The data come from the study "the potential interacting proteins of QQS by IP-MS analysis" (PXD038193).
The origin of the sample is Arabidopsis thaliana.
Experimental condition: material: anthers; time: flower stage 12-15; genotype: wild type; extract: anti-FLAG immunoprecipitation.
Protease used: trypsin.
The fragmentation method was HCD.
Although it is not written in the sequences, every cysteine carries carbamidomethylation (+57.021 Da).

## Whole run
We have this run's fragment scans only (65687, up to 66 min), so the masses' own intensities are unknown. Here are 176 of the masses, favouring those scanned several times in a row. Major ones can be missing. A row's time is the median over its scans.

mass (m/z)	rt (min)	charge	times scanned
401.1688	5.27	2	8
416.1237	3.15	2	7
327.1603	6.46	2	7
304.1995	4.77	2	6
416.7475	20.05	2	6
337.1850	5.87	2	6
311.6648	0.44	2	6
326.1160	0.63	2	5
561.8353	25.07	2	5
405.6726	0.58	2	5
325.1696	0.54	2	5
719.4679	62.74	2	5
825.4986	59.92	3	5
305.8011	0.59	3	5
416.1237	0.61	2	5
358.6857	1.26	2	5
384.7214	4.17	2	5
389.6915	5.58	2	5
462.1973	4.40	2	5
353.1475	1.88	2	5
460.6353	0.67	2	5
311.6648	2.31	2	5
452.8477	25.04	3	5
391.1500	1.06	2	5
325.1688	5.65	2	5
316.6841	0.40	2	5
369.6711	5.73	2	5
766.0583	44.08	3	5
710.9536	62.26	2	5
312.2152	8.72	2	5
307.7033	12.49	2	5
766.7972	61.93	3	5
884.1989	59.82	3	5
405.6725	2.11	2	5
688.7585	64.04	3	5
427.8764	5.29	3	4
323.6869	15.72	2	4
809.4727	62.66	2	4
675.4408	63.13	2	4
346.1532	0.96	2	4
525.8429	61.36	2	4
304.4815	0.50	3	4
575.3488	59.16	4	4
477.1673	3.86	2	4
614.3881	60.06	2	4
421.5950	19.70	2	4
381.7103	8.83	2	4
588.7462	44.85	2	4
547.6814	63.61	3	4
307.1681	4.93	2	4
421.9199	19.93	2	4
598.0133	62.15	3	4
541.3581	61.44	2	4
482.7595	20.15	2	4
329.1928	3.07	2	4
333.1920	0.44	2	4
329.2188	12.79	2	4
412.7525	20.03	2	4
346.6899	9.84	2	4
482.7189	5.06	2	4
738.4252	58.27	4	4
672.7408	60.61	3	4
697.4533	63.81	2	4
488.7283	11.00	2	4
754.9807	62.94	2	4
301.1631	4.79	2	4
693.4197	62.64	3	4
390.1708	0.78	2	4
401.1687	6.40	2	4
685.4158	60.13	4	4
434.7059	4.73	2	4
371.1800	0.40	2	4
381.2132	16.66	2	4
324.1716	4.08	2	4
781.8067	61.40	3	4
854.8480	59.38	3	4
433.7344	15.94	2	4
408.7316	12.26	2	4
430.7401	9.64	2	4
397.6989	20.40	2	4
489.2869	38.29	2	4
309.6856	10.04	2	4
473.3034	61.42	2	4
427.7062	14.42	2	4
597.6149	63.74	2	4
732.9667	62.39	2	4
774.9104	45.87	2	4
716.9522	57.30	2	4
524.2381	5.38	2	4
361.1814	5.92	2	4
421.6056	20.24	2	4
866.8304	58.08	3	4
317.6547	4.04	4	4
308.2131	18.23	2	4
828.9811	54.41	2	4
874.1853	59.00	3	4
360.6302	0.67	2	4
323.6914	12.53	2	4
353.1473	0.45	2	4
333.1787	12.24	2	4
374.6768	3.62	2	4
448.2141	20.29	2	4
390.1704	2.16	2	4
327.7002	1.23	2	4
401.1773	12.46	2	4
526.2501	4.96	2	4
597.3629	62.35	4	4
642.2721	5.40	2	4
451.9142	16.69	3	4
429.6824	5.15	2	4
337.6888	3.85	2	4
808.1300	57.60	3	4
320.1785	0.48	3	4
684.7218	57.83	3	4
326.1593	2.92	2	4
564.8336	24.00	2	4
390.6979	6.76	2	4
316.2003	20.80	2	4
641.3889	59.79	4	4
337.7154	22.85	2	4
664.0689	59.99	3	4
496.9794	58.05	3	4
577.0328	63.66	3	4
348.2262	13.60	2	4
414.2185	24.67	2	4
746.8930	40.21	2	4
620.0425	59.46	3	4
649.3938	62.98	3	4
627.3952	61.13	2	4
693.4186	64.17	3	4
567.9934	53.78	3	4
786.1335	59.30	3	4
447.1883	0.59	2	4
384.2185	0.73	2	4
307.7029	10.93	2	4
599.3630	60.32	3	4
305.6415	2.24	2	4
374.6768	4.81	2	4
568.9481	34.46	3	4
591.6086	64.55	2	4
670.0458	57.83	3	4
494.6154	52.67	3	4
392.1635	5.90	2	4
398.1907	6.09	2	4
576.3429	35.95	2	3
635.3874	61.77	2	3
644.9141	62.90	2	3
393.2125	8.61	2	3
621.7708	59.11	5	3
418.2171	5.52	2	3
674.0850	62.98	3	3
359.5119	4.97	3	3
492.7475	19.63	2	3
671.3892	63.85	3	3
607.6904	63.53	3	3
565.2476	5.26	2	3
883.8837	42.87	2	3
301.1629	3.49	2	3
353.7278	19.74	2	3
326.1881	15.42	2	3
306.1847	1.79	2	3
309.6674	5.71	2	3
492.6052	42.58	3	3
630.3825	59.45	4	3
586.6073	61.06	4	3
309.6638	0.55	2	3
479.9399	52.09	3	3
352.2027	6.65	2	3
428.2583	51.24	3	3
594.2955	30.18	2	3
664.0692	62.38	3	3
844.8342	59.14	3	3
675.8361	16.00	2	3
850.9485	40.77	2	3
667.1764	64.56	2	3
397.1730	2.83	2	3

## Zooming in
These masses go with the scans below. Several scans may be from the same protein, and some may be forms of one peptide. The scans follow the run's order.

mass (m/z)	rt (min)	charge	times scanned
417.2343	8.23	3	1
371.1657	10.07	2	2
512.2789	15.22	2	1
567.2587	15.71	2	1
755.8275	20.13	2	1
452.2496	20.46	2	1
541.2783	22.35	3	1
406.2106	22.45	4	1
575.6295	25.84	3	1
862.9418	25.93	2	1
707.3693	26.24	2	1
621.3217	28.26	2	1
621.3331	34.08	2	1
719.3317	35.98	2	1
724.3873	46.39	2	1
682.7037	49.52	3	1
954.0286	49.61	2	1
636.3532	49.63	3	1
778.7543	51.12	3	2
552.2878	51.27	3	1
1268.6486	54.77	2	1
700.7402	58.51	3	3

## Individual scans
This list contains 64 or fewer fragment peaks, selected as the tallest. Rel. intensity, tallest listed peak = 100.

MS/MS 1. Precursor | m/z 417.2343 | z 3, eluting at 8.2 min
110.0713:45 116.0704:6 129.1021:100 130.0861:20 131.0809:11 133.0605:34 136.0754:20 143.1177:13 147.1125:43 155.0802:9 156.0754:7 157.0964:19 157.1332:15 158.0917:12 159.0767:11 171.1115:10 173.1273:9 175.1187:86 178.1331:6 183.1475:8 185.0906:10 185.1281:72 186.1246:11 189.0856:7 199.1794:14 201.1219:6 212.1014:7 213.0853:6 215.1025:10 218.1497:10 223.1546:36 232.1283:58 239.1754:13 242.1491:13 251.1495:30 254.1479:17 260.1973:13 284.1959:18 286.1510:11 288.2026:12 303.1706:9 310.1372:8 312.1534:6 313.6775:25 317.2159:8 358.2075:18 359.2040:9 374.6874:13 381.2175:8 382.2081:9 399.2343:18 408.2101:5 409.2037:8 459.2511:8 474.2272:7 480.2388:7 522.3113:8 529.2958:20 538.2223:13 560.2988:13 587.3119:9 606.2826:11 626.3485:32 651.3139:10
Peak labels:
147.1125 y1+ +K
218.1497 y2+ +A
317.2159 y3+ +V
529.2958 y5+ +PD
626.3485 y6+ +P
313.6775 y6++
251.1495 b2+ +HI
129.1021 y1-H2O+
130.0861 y1-NH3+
201.1219 y2-NH3+
223.1546 a2+
310.1372 int. PPD
312.1534 int. PDV
409.2037 int. PPDV
110.0713 imm. H
Candidate: HISTGKPPDVAK
Posterior probability: 0.99
Source protein: hypothetical protein (At1g03030, A0A654EBB4)

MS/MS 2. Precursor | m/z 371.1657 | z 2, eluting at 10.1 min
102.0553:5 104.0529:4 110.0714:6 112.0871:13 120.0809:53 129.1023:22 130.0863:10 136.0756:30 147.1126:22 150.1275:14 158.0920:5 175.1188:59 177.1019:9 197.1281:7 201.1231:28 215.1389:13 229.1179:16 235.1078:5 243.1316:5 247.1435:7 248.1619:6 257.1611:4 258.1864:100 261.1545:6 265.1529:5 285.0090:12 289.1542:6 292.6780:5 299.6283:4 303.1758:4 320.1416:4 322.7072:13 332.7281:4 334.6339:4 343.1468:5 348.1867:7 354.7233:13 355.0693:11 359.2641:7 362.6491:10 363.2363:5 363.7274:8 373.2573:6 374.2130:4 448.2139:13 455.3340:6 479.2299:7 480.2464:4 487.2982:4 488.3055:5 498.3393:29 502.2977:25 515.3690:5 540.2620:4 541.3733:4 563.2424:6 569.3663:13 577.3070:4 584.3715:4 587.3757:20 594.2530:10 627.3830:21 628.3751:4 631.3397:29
Peak labels:
147.1126 y1+ +K
261.1545 y3+ +GG
348.1867 y4+ +S
479.2299 y5+ +M
594.2530 y6+ +D
129.1023 y1-H2O+
130.0863 y1-NH3+
235.1078 a2+
362.6491 prec-NH3++
104.0529 imm. M
120.0809 imm. F
Candidate: FDMSGGK
Posterior probability: 0.98
Source protein: Naringenin,2-oxoglutarate 3-dioxygenase (F3H, Q9S818)

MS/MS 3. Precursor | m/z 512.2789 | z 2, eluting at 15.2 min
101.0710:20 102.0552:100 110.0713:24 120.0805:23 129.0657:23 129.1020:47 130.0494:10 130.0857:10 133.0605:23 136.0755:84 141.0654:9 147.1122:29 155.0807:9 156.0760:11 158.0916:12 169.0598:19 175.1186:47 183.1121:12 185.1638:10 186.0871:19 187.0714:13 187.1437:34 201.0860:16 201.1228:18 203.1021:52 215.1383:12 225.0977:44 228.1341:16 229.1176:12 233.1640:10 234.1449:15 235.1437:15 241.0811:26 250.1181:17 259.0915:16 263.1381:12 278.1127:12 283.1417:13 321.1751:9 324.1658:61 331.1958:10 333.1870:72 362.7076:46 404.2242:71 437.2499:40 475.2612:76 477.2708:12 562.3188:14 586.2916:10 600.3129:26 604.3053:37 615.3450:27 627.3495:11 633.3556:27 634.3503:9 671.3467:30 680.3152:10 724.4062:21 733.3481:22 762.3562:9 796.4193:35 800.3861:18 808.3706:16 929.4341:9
Peak labels:
147.1122 y1+ +K
234.1449 y2+ +S
321.1751 y3+ +S
562.3188 y5+ +LQ
633.3556 y6+ +A
796.4193 y7+ +Y
129.0657 b2+ +GA
228.1341 b3+ +V
129.1020 y1-H2O+
130.0857 y1-NH3+
615.3450 y6-H2O+
101.0710 a2+
136.0755 imm. Y
Candidate: GAVYALQSSK
Posterior probability: 0.99
Source protein: Galacturonokinase (GALAK, Q8VYG2)

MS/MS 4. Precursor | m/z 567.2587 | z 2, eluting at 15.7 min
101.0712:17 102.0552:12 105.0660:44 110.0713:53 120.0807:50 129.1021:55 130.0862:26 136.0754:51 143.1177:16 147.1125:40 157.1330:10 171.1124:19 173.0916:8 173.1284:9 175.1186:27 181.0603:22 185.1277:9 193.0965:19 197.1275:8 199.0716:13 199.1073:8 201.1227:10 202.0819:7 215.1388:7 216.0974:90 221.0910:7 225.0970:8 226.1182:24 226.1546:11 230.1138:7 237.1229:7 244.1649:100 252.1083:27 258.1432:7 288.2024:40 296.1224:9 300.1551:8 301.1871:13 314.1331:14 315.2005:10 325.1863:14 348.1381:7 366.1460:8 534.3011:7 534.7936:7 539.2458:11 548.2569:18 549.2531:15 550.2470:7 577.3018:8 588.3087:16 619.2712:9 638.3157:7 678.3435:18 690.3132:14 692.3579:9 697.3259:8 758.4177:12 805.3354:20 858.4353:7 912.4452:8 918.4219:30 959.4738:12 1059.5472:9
Peak labels:
147.1125 y1+ +K
244.1649 y2+ +P
619.2712 y5+ +MED
690.3132 y6+ +A
805.3354 y7+ +D
918.4219 y8+ +L
216.0974 b2+ +SQ
129.1021 y1-H2O+
130.0862 y1-NH3+
226.1546 y2-H2O+
199.0716 b2-NH3+
301.1871 a3+
300.1551 int. LDA
101.0712 imm. Q
102.0552 imm. E
Candidate: SQLDAMEDPK
Posterior probability: 0.99
Source protein: hypothetical protein (At1g03030, A0A654EBB4)

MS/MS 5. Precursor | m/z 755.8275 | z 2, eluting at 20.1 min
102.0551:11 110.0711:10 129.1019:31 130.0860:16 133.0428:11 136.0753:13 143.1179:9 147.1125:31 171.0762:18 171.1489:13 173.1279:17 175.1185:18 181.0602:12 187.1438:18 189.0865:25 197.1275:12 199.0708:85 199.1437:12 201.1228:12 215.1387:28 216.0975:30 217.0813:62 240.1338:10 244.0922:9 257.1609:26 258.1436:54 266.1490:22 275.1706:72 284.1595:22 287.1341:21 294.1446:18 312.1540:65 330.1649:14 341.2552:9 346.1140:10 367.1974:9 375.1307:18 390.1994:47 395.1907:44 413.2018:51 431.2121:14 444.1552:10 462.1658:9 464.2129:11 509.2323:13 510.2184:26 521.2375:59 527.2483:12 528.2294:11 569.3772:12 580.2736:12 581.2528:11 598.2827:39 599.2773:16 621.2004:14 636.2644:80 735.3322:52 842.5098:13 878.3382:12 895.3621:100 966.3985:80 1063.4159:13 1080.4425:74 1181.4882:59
Peak labels:
147.1125 y1+ +K
275.1706 y2+ +Q
390.1994 y3+ +D
521.2375 y4+ +M
636.2644 y5+ +D
735.3322 y6+ +V
895.3621 y7+ +C
966.3985 y8+ +A
1080.4425 y9+ +N
1181.4882 y10+ +T
217.0813 b2+ +ES
330.1649 b3+ +L
431.2121 b4+ +T
129.1019 y1-H2O+
130.0860 y1-NH3+
257.1609 y2-H2O+
258.1436 y2-NH3+
878.3382 y7-NH3+
1063.4159 y9-NH3+
199.0708 b2-H2O+
312.1540 b3-H2O+
413.2018 b4-H2O+
527.2483 b5-H2O+
528.2294 b5-NH3+
598.2827 b6-H2O+
102.0551 a1+
189.0865 a2+
173.1279 int. SL-CO
187.1438 int. LT-CO
197.1275 int. LT-H2O
201.1228 int. SL
215.1387 int. LT
216.0975 int. TN
244.0922 int. DQ
287.1341 int. TNA
346.1140 int. NAC
375.1307 int. CVD
133.0428 imm. C(cam)
Candidate: ESLTNACVDMDQK
Posterior probability: 0.99
Source protein: Naringenin,2-oxoglutarate 3-dioxygenase (F3H, Q9S818)

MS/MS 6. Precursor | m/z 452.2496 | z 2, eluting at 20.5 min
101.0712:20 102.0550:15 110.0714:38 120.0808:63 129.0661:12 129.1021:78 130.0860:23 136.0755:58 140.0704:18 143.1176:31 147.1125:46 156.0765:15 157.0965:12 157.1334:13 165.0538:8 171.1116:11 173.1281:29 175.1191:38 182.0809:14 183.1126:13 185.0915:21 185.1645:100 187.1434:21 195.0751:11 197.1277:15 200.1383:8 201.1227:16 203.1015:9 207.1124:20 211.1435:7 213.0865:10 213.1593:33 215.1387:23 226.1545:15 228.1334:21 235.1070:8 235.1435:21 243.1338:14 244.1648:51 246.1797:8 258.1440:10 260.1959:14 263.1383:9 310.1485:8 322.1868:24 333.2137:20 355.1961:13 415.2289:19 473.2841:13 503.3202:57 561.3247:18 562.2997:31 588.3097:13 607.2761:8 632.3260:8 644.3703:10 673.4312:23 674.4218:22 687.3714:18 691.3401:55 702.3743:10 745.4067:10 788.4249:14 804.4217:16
Peak labels:
147.1125 y1+ +K
244.1648 y2+ +P
415.2289 y4+ +GN
562.2997 y5+ +F
691.3401 y6+ +E
804.4217 y7+ +L
213.1593 b2+ +VL
129.1021 y1-H2O+
130.0860 y1-NH3+
226.1545 y2-H2O+
185.1645 a2+
102.0550 imm. E
120.0808 imm. F
Candidate: VLEFGNPK
Posterior probability: 0.99
Source protein: hypothetical protein (At1g68300, A0A178W6R0)

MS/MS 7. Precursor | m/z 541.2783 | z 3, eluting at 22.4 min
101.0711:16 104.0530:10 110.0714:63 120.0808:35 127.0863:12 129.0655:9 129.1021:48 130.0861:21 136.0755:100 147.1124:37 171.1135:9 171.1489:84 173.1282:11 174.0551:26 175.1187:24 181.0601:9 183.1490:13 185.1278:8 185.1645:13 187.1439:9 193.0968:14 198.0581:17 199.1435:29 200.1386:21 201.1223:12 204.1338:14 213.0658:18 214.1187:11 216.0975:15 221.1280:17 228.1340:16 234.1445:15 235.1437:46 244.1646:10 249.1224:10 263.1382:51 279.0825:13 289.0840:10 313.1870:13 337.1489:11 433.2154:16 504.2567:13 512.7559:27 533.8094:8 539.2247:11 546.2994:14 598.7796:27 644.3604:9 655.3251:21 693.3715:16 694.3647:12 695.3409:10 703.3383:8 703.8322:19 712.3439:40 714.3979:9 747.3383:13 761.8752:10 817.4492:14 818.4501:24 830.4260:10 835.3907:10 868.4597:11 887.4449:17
Peak labels:
175.1187 y1+ +R
433.2154 y4+ +SNG
546.2994 y5+ +L
693.3715 y6+ +F
830.4260 y7+ +H
887.4449 y8+ +G
512.7559 y9++ +H
598.7796 y11++ +GD
655.3251 y12++ +L
712.3439 y13++ +N
761.8752 y14++ +V
199.1435 b2+ +VV
313.1870 b3+ +N
703.3383 y13-H2O++
703.8322 y13-NH3++
171.1489 a2+
110.0714 imm. H
120.0808 imm. F
Candidate: VVNLGDHGHFLSNGR
Posterior probability: 0.99
Source protein: Naringenin,2-oxoglutarate 3-dioxygenase (F3H, Q9S818)

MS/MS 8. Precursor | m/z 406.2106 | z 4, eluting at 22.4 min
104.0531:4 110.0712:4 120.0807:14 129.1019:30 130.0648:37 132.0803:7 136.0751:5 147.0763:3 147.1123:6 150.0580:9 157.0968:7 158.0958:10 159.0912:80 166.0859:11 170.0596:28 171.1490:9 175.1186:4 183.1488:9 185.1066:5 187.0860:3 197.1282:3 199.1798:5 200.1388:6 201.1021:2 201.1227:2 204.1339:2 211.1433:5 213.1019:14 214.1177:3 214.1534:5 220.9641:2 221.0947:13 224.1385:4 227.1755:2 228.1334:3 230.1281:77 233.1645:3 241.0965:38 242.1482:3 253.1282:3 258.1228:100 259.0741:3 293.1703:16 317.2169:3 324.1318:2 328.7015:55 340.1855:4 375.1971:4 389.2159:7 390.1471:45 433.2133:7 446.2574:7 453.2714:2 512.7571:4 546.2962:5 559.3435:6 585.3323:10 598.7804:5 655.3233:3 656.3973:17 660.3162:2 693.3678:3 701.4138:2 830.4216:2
The same neutral mass as scan 7, in a different charge state and at about the same time. Shared peaks include that scan's y1+, y4+, y5+, y6+, y7+, y9++, y11++ and y12++.
Peak labels:
175.1186 y1+ +R
433.2133 y4+ +SNG
546.2962 y5+ +L
693.3678 y6+ +F
830.4216 y7+ +H
512.7571 y9++ +HG
598.7804 y11++ +GD
655.3233 y12++ +L
171.1490 a2+
110.0712 imm. H
120.0807 imm. F
Candidate: VVNLGDHGHFLSNGR
Posterior probability: 0.90
Source protein: Naringenin,2-oxoglutarate 3-dioxygenase (F3H, Q9S818)

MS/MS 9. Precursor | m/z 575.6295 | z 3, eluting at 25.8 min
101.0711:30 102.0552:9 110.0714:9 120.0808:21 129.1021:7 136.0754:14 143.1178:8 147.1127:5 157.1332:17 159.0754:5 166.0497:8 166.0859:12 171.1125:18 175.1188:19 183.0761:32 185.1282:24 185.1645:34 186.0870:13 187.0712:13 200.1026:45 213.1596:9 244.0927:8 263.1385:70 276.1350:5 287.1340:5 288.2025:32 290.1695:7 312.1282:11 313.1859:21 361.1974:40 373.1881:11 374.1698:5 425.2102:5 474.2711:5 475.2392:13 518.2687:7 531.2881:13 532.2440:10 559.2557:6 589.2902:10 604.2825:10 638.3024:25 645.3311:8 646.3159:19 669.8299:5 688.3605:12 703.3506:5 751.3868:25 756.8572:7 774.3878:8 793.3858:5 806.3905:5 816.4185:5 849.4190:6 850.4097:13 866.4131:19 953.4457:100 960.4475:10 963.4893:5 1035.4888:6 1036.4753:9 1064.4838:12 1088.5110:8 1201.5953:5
Peak labels:
175.1188 y1+ +R
361.1974 y2+ +W
604.2825 y4+ +QD
703.3506 y5+ +V
774.3878 y6+ +A
960.4475 y8+ +GE
1088.5110 y9+ +Q
1201.5953 y10+ +L
669.8299 y11++ +H
756.8572 y13++ +SS
806.3905 y14++ +V
213.1596 b2+ +IV
185.1645 a2+
101.0711 imm. Q
102.0552 imm. E
110.0714 imm. H
Candidate: IVSSHLQGEAVQDWR
Posterior probability: 0.99
Source protein: Naringenin,2-oxoglutarate 3-dioxygenase (F3H, Q9S818)

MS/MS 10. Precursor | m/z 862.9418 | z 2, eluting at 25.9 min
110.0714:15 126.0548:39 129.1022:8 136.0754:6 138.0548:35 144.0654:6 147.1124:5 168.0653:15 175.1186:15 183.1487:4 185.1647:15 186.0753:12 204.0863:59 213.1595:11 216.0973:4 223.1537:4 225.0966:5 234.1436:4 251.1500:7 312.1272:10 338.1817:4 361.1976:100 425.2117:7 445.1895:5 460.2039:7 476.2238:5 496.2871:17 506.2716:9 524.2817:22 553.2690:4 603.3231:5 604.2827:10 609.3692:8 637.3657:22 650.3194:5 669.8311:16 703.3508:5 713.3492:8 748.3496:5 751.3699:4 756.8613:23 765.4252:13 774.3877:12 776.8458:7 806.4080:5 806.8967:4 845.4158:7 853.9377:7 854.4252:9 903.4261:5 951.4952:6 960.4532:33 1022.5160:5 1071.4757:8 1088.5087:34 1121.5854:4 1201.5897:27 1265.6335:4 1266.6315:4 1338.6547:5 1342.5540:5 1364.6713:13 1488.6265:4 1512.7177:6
The same neutral mass as scan 9, in a different charge state and at about the same time. The peaks in common include that scan's y4+, y5+, y6+, y8+, y9+, y10+, y11++ and y13++.
Peak labels:
175.1186 y1+ +R
361.1976 y2+ +W
476.2238 y3+ +D
604.2827 y4+ +Q
703.3508 y5+ +V
774.3877 y6+ +A
903.4261 y7+ +E
960.4532 y8+ +G
1088.5087 y9+ +Q
1201.5897 y10+ +L
1338.6547 y11+ +H
669.8311 y11++
713.3492 y12++ +S
1512.7177 y13+ +S
756.8613 y13++
213.1595 b2+ +IV
524.2817 b5+ +SSH
637.3657 b6+ +L
765.4252 b7+ +Q
951.4952 b9+ +GE
1022.5160 b10+ +A
1121.5854 b11+ +V
1364.6713 b13+ +QD
1071.4757 y9-NH3+
748.3496 y13-NH3++
506.2716 b5-H2O+
185.1647 a2+
496.2871 a5+
609.3692 a6+
853.9377 prec-H2O++
854.4252 prec-NH3++
223.1537 int. HL-CO
225.0966 int. SH
251.1500 int. HL
312.1272 int. SSH
338.1817 int. SHL
425.2117 int. SSHL
110.0714 imm. H
Candidate: IVSSHLQGEAVQDWR
Posterior probability: 0.99
Source protein: Naringenin,2-oxoglutarate 3-dioxygenase (F3H, Q9S818)

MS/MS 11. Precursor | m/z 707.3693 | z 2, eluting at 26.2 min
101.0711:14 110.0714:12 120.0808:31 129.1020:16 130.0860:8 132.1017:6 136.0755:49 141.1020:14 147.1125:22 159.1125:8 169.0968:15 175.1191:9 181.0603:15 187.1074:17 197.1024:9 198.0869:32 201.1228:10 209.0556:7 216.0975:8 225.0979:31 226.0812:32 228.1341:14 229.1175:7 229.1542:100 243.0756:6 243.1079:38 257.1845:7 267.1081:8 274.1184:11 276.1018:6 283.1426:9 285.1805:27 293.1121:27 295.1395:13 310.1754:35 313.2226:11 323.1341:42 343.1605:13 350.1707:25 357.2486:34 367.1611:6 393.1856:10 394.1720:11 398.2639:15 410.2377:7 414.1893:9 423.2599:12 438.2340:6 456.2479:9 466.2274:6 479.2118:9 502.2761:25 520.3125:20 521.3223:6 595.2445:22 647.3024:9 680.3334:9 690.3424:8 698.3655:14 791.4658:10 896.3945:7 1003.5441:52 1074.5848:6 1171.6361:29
Peak labels:
147.1125 y1+ +K
357.2486 y3+ +PL
520.3125 y4+ +Y
791.4658 y7+ +ATV
1003.5441 y9+ +PD
502.2761 y9++
1074.5848 y10+ +A
1171.6361 y11+ +P
243.1079 b2+ +QN
129.1020 y1-H2O+
130.0860 y1-NH3+
225.0979 b2-H2O+
226.0812 b2-NH3+
323.1341 b3-NH3+
393.1856 b4-H2O+
394.1720 b4-NH3+
101.0711 a1+
698.3655 prec-H2O++
141.1020 int. PA-CO
169.0968 int. PA
201.1228 int. TV
647.3024 int. PDATVY
136.0755 imm. Y
Candidate: QNPAPDATVYPLK
Posterior probability: 0.99
Source protein: Naringenin,2-oxoglutarate 3-dioxygenase (F3H, Q9S818)

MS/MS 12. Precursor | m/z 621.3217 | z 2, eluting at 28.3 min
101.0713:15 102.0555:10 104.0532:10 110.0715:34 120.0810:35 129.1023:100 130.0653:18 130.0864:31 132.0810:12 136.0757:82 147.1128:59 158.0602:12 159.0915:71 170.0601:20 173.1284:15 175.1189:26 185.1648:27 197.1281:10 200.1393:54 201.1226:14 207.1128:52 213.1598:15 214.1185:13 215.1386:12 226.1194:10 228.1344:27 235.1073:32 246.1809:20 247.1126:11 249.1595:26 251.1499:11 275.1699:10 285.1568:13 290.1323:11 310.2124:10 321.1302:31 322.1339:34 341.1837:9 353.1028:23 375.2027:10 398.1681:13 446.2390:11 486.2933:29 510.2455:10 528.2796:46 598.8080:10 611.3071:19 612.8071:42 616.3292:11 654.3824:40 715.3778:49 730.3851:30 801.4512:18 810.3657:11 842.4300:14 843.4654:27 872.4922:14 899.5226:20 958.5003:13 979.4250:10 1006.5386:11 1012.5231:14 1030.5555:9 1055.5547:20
Peak labels:
147.1128 y1+ +K
246.1809 y2+ +V
715.3778 y6+
843.4654 y7+ +K
958.5003 y8+ +D
1055.5547 y9+ +P
528.2796 y9++
129.1023 y1-H2O+
130.0864 y1-NH3+
979.4250 b8-NH3+
612.8071 prec-NH3++
341.1837 int. PDK
102.0555 imm. E
159.0915 imm. W
Candidate: WPDKPEGWVK
Posterior probability: 0.99
Source protein: Naringenin,2-oxoglutarate 3-dioxygenase (F3H, Q9S818)
Further peaks fit a co-eluting peptide: SFYLGQVGNGAK (2+, m/z 620.82): b2+ 235.1073, y3+ 275.1699, b3+ 398.1681, y5+ 446.2390, y8+ 730.3851

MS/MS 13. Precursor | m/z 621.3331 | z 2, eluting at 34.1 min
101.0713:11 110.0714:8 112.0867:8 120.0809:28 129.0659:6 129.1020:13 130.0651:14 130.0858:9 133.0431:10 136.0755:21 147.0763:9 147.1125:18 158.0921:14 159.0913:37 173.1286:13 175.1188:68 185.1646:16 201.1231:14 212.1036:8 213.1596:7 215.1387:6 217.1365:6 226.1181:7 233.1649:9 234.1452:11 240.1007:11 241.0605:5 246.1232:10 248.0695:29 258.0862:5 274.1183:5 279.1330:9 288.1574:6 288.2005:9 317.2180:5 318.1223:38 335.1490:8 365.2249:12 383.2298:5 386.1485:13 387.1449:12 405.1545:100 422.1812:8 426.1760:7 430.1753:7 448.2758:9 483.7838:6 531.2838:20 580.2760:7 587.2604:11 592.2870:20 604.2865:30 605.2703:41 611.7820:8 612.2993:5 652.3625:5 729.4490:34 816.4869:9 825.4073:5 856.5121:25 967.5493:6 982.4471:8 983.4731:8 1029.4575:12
Peak labels:
147.1125 y1+ +K
317.2180 y3+ +GL
856.5121 y8+
386.1485 b3+ +CPQ
129.1020 y1-H2O+
130.0858 y1-NH3+
967.5493 y9-NH3+
483.7838 y9-H2O++
133.0431 a1+
101.0713 imm. Q
Candidate: CPQPDLTLGLK
Posterior probability: 0.90
Source protein: Naringenin,2-oxoglutarate 3-dioxygenase (F3H, Q9S818)

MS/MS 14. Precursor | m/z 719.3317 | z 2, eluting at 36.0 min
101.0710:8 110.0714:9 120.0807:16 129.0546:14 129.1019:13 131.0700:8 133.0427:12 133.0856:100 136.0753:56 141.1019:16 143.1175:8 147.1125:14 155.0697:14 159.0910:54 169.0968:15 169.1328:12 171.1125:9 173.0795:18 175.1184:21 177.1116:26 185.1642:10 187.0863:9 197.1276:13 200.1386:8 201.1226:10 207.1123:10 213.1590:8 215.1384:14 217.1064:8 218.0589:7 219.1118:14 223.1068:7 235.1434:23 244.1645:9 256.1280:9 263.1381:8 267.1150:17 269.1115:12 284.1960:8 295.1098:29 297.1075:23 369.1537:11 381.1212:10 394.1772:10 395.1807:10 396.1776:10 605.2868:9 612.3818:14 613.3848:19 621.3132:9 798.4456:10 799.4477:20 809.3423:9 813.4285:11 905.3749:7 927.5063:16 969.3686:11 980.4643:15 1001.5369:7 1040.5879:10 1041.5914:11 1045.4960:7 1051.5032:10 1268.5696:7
Peak labels:
147.1125 y1+ +K
980.4643 y9+
1051.5032 y10+ +A
129.1019 y1-H2O+
369.1537 b3-H2O+
120.0807 imm. F
159.0910 imm. W
Candidate: EAWASGNLEEFGK
Posterior probability: 0.90
Source protein: Galacturonokinase (GALAK, Q8VYG2)

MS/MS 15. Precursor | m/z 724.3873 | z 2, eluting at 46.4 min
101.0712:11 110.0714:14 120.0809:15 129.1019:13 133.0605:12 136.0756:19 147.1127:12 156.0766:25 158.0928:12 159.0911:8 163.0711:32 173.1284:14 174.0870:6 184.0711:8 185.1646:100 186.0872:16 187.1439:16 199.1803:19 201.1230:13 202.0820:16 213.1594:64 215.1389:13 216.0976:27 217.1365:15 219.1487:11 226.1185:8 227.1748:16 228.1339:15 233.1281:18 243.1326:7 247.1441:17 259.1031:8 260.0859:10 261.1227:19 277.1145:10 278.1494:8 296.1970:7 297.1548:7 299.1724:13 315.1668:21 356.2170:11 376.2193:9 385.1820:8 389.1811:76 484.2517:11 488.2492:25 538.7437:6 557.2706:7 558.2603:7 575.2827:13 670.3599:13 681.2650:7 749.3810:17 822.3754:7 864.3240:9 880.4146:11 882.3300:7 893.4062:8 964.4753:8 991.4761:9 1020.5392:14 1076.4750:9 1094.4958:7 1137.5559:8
Peak labels:
147.1127 y1+ +K
880.4146 y8+
227.1748 b2+ +LL
356.2170 b3+ +E
129.1019 y1-H2O+
575.2827 y5-H2O+
488.2492 y9-H2O++
199.1803 a2+
Candidate: LLEVLSEAM(+15.99)GLEK
Posterior probability: 0.90
Source protein: Naringenin,2-oxoglutarate 3-dioxygenase (F3H, Q9S818)

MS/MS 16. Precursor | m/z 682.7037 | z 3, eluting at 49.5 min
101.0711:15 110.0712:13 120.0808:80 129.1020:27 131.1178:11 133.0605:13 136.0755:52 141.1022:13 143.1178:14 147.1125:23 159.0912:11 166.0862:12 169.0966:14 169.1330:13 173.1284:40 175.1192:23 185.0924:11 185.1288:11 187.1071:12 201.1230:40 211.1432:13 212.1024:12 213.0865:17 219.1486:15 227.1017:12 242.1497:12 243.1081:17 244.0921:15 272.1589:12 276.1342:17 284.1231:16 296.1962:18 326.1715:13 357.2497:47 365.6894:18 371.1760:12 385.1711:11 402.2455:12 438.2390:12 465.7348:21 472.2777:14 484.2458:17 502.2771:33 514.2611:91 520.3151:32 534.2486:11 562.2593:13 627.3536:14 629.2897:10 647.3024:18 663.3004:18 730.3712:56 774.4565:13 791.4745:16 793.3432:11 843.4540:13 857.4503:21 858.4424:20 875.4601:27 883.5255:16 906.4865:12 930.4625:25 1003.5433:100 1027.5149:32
Relative to scan 11, this peptide measures about 632.37 Da heavier. The peaks in common include that scan's y1+, y3+, y4+, y7+, y9+ and y9++. Shifted by that mass: that scan's b2+ to 875.4601 (b8+ here).
Peak labels:
147.1125 y1+ +K
357.2497 y3+ +PL
520.3151 y4+ +Y
791.4745 y7+ +ATV
906.4865 y8+ +D
1003.5433 y9+ +P
502.2771 y9++
201.1230 b2+ +LS
875.4601 b8+
129.1020 y1-H2O+
296.1962 b3-H2O+
857.4503 b8-H2O+
858.4424 b8-NH3+
173.1284 a2+
272.1589 int. SIA
284.1231 int. APD
385.1711 int. PDAT
647.3024 int. PDATVY
101.0711 imm. Q
120.0808 imm. F
136.0755 imm. Y
Candidate: LSIATFQNPAPDATVYPLK
Posterior probability: 0.90
Source protein: Naringenin,2-oxoglutarate 3-dioxygenase (F3H, Q9S818)

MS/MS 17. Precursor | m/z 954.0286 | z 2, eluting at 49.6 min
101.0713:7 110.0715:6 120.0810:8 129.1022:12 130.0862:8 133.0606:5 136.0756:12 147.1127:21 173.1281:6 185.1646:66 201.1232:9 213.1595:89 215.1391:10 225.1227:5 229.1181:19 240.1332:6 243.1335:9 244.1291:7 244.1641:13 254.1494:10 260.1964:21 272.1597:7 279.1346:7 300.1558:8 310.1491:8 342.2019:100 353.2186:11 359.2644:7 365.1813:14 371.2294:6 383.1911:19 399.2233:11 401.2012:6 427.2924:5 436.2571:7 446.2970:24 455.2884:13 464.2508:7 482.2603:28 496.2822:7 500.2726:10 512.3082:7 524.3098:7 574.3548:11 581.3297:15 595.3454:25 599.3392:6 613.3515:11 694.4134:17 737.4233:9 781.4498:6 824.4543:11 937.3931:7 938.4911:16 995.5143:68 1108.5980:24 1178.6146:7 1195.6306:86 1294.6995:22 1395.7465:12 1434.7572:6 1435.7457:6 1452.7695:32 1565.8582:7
Peak labels:
147.1127 y1+ +K
260.1964 y2+ +L
359.2644 y3+ +V
446.2970 y4+ +S
574.3548 y5+ +Q
737.4233 y6+ +Y
824.4543 y7+ +S
938.4911 y8+ +N
995.5143 y9+ +G
1108.5980 y10+ +L
1195.6306 y11+ +S
1294.6995 y12+ +V
1395.7465 y13+ +T
1452.7695 y14+ +G
1565.8582 y15+ +L
213.1595 b2+ +IV
342.2019 b3+ +E
455.2884 b4+ +L
512.3082 b5+ +G
613.3515 b6+ +T
129.1022 y1-H2O+
130.0862 y1-NH3+
1178.6146 y11-NH3+
1434.7572 y14-H2O+
1435.7457 y14-NH3+
595.3454 b6-H2O+
694.4134 b7-H2O+
781.4498 b8-H2O+
185.1646 a2+
427.2924 a4+
173.1281 int. TV-CO
201.1232 int. TV
215.1391 int. EL-CO
225.1227 int. EL-H2O
229.1181 int. VE
243.1335 int. EL
254.1494 int. LGT-H2O
272.1597 int. LGT
300.1558 int. ELG
371.2294 int. LGTV
399.2233 int. VELG
401.2012 int. ELGT
101.0713 imm. Q
136.0756 imm. Y
Candidate: IVELGTVSLGNSYQSVLK
Posterior probability: 0.99
Source protein: T4O12.23 (Q9LQR6)

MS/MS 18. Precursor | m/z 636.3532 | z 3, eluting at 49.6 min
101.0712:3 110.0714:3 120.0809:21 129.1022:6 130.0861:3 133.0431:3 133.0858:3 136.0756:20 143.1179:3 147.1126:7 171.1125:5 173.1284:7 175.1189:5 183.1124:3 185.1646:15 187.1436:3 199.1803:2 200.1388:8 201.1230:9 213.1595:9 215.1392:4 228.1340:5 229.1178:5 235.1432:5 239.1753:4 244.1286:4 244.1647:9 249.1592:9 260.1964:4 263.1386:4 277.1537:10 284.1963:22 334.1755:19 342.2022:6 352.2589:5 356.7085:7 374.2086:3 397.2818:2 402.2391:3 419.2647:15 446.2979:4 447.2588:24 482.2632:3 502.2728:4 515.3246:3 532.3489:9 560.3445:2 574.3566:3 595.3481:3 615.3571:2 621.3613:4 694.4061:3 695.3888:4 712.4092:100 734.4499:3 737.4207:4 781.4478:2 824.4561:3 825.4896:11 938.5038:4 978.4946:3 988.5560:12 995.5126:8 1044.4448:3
The same neutral mass as scan 17, in a different charge state and at about the same time. Shared peaks include that scan's y1+, y2+, y4+, y5+, y6+, y7+, y8+ and y9+.
Peak labels:
147.1126 y1+ +K
260.1964 y2+ +L
446.2979 y4+ +SV
574.3566 y5+ +Q
737.4207 y6+ +Y
824.4561 y7+ +S
938.5038 y8+ +N
995.5126 y9+ +G
213.1595 b2+ +IV
342.2022 b3+ +E
129.1022 y1-H2O+
130.0861 y1-NH3+
215.1392 y4-NH3++
978.4946 y9-NH3+
595.3481 b6-H2O+
694.4061 b7-H2O+
781.4478 b8-H2O+
185.1646 a2+
101.0712 imm. Q
136.0756 imm. Y
Candidate: IVELGTVSLGNSYQSVLK
Posterior probability: 0.99
Source protein: T4O12.23 (Q9LQR6)

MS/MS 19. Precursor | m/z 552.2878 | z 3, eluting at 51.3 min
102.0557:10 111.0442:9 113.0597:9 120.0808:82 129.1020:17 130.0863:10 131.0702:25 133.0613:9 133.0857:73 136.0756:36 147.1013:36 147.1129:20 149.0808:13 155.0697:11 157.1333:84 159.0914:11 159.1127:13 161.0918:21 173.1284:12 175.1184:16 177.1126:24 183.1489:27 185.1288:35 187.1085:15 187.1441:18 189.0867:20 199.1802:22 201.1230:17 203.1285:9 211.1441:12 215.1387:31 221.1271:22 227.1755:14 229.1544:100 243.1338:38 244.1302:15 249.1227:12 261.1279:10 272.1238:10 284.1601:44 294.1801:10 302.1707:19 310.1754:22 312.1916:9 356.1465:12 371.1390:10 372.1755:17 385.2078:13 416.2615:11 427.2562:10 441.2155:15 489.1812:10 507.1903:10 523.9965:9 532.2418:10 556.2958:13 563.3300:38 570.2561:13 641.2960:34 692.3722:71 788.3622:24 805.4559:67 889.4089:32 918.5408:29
Peak labels:
147.1129 y1+ +K
310.1754 y2+ +Y
441.2155 y3+ +M
570.2561 y4+ +E
641.2960 y5+ +A
788.3622 y6+ +F
889.4089 y7+ +T
185.1288 b2+ +AI
427.2562 b4+ +LE
556.2958 b5+ +E
129.1020 y1-H2O+
130.0863 y1-NH3+
157.1333 a2+
294.1801 int. PIT-H2O
312.1916 int. PIT
356.1465 int. EEP
372.1755 int. LEE
102.0557 imm. E
120.0808 imm. F
136.0756 imm. Y
Candidate: AILEEPITFAEMYK
Posterior probability: 0.99
Source protein: Naringenin,2-oxoglutarate 3-dioxygenase (F3H, Q9S818)

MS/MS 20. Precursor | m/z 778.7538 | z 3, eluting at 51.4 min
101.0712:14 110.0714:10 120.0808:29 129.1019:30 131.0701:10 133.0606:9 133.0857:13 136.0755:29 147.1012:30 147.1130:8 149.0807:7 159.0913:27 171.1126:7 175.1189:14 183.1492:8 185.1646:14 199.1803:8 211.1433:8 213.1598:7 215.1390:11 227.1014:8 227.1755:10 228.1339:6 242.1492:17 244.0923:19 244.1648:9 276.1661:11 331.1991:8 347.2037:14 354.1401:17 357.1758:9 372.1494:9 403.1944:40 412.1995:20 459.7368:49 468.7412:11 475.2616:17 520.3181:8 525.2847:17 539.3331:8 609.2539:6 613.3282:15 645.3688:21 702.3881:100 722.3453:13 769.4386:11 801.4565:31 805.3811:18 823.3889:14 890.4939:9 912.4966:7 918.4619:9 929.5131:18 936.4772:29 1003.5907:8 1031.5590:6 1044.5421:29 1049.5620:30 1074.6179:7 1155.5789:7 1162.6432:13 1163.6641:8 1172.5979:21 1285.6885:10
Peak labels:
175.1189 y1+ +R
276.1661 y2+ +T
347.2037 y3+ +A
475.2616 y4+ +Q
645.3688 y6+ +GL
702.3881 y7+ +G
801.4565 y8+ +V
929.5131 y9+ +Q
1044.5421 y10+ +D
1172.5979 y11+ +Q
1285.6885 y12+ +L
354.1401 b3+ +HTD
722.3453 b7+
823.3889 b8+ +T
412.1995 b8++
936.4772 b9+ +L
468.7412 b9++
1049.5620 b10+ +L
525.2847 b10++
1162.6432 b11+ +L
912.4966 y9-NH3+
1155.5789 y11-NH3+
805.3811 b8-H2O+
403.1944 b8-H2O++
918.4619 b9-H2O+
459.7368 b9-H2O++
1031.5590 b10-H2O+
171.1126 int. GL
199.1803 int. LL-CO
215.1390 int. TI
227.1755 int. LL
228.1339 int. QV
242.1492 int. LQ
244.0923 int. QD
357.1758 int. LQD
372.1494 int. QDQ
101.0712 imm. Q
110.0714 imm. H
Candidate: HTDPGTITLLLQDQVGGLQATR
Posterior probability: 0.99
Source protein: Naringenin,2-oxoglutarate 3-dioxygenase (F3H, Q9S818)

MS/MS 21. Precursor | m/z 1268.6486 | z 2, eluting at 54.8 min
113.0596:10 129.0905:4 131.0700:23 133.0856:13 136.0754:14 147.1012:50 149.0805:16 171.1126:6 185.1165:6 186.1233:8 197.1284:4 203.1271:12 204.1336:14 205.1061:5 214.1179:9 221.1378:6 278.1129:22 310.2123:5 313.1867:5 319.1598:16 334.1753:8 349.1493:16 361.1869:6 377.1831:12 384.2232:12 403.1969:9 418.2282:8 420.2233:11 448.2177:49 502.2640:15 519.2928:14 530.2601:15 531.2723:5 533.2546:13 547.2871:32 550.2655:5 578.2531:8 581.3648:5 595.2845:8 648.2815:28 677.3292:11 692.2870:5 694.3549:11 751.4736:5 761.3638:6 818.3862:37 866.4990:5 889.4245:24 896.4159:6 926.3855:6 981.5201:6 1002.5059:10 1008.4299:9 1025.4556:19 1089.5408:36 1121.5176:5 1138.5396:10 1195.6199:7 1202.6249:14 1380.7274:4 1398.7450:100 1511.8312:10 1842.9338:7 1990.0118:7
Peak labels:
204.1336 y2+ +GK
319.1598 y3+ +D
418.2282 y4+ +V
533.2546 y5+ +D
648.2815 y6+ +D
761.3638 y7+ +I
818.3862 y8+ +G
889.4245 y9+ +A
1002.5059 y10+ +L
1089.5408 y11+ +S
1202.6249 y12+ +I
1398.7450 y14+ +PV
1511.8312 y15+ +I
1842.9338 y18+ +SDE
1990.0118 y19+ +F
171.1126 b2+ +VA
334.1753 b3+ +Y
448.2177 b4+ +N
547.2871 b5+ +V
694.3549 b6+ +F
896.4159 b8+ +SD
1025.4556 b9+ +E
1138.5396 b10+ +I
186.1233 y2-H2O+
1380.7274 y14-H2O+
530.2601 b5-NH3+
677.3292 b6-NH3+
1008.4299 b9-NH3+
1121.5176 b10-NH3+
420.2233 a4+
519.2928 a5+
197.1284 int. PV
214.1179 int. NV
278.1129 int. YN
310.2123 int. IPV
349.1493 int. AYN
361.1869 int. NVF
377.1831 int. YNV
581.3648 int. PVISLA
136.0754 imm. Y
Candidate: VAYNVFSDEIPVISLAGIDDVDGK
Posterior probability: 0.99
Source protein: Naringenin,2-oxoglutarate 3-dioxygenase (F3H, Q9S818)

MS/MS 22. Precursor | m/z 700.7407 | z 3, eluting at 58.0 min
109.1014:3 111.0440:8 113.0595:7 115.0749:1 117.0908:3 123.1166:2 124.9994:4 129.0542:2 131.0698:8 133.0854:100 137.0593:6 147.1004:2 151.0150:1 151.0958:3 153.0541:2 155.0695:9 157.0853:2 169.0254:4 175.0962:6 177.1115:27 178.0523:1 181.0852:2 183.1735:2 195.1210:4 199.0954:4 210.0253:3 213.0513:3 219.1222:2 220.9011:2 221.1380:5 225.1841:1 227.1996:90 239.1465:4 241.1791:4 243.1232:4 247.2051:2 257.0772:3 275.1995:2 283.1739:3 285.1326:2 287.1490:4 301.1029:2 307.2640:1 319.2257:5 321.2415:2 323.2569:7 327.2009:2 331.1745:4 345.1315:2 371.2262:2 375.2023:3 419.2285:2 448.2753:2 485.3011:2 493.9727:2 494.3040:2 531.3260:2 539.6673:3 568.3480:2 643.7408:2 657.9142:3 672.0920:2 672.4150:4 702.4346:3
Peak labels: nothing assigned
Candidate: unidentified

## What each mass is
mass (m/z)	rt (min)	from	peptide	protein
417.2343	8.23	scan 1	HISTGKPPDVAK	hypothetical protein (A0A654EBB4)
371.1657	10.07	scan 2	FDMSGGK	F3H
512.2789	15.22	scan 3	GAVYALQSSK	GALAK
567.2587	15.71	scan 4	SQLDAMEDPK	hypothetical protein (A0A654EBB4)
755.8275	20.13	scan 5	ESLTNACVDMDQK	F3H
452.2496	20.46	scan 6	VLEFGNPK	hypothetical protein (A0A178W6R0)
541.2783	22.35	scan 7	VVNLGDHGHFLSNGR	F3H
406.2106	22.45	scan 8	VVNLGDHGHFLSNGR	F3H
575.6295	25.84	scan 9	IVSSHLQGEAVQDWR	F3H
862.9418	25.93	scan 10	IVSSHLQGEAVQDWR	F3H
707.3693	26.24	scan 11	QNPAPDATVYPLK	F3H
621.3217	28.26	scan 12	WPDKPEGWVK	F3H
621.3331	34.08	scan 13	CPQPDLTLGLK	F3H
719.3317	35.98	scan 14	EAWASGNLEEFGK	GALAK
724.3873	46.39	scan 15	LLEVLSEAM(+15.99)GLEK	F3H
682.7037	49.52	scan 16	LSIATFQNPAPDATVYPLK	F3H
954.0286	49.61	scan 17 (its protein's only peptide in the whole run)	IVELGTVSLGNSYQSVLK	T4O12.23 (Q9LQR6) (rests on one peptide)
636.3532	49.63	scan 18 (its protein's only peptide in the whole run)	IVELGTVSLGNSYQSVLK	T4O12.23 (Q9LQR6) (rests on one peptide)
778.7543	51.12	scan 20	HTDPGTITLLLQDQVGGLQATR	F3H
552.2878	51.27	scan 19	AILEEPITFAEMYK	F3H
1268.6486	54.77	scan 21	VAYNVFSDEIPVISLAGIDDVDGK	F3H
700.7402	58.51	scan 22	unknown	-

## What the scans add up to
- Scans 1 and 4: 2 peptides of hypothetical protein (At1g03030, A0A654EBB4). These scans cover residues 153-162 and 260-271 of its 301 residues.
- Scans 2, 5, 7, 8, 9, 10, 11, 12, 13, 15, 16, 19, 20 and 21: 12 peptides of Naringenin,2-oxoglutarate 3-dioxygenase (F3H, Q9S818). These scans cover residues 29-52, 103-109, 114-128, 146-155, 171-196, 205-215, 217-238, 255-269, 286-304 and 311-324 of its 358 residues.
- Scans 3 and 14: 2 peptides of Galacturonokinase (GALAK, Q8VYG2). These scans cover residues 119-128 and 315-327 of its 424 residues.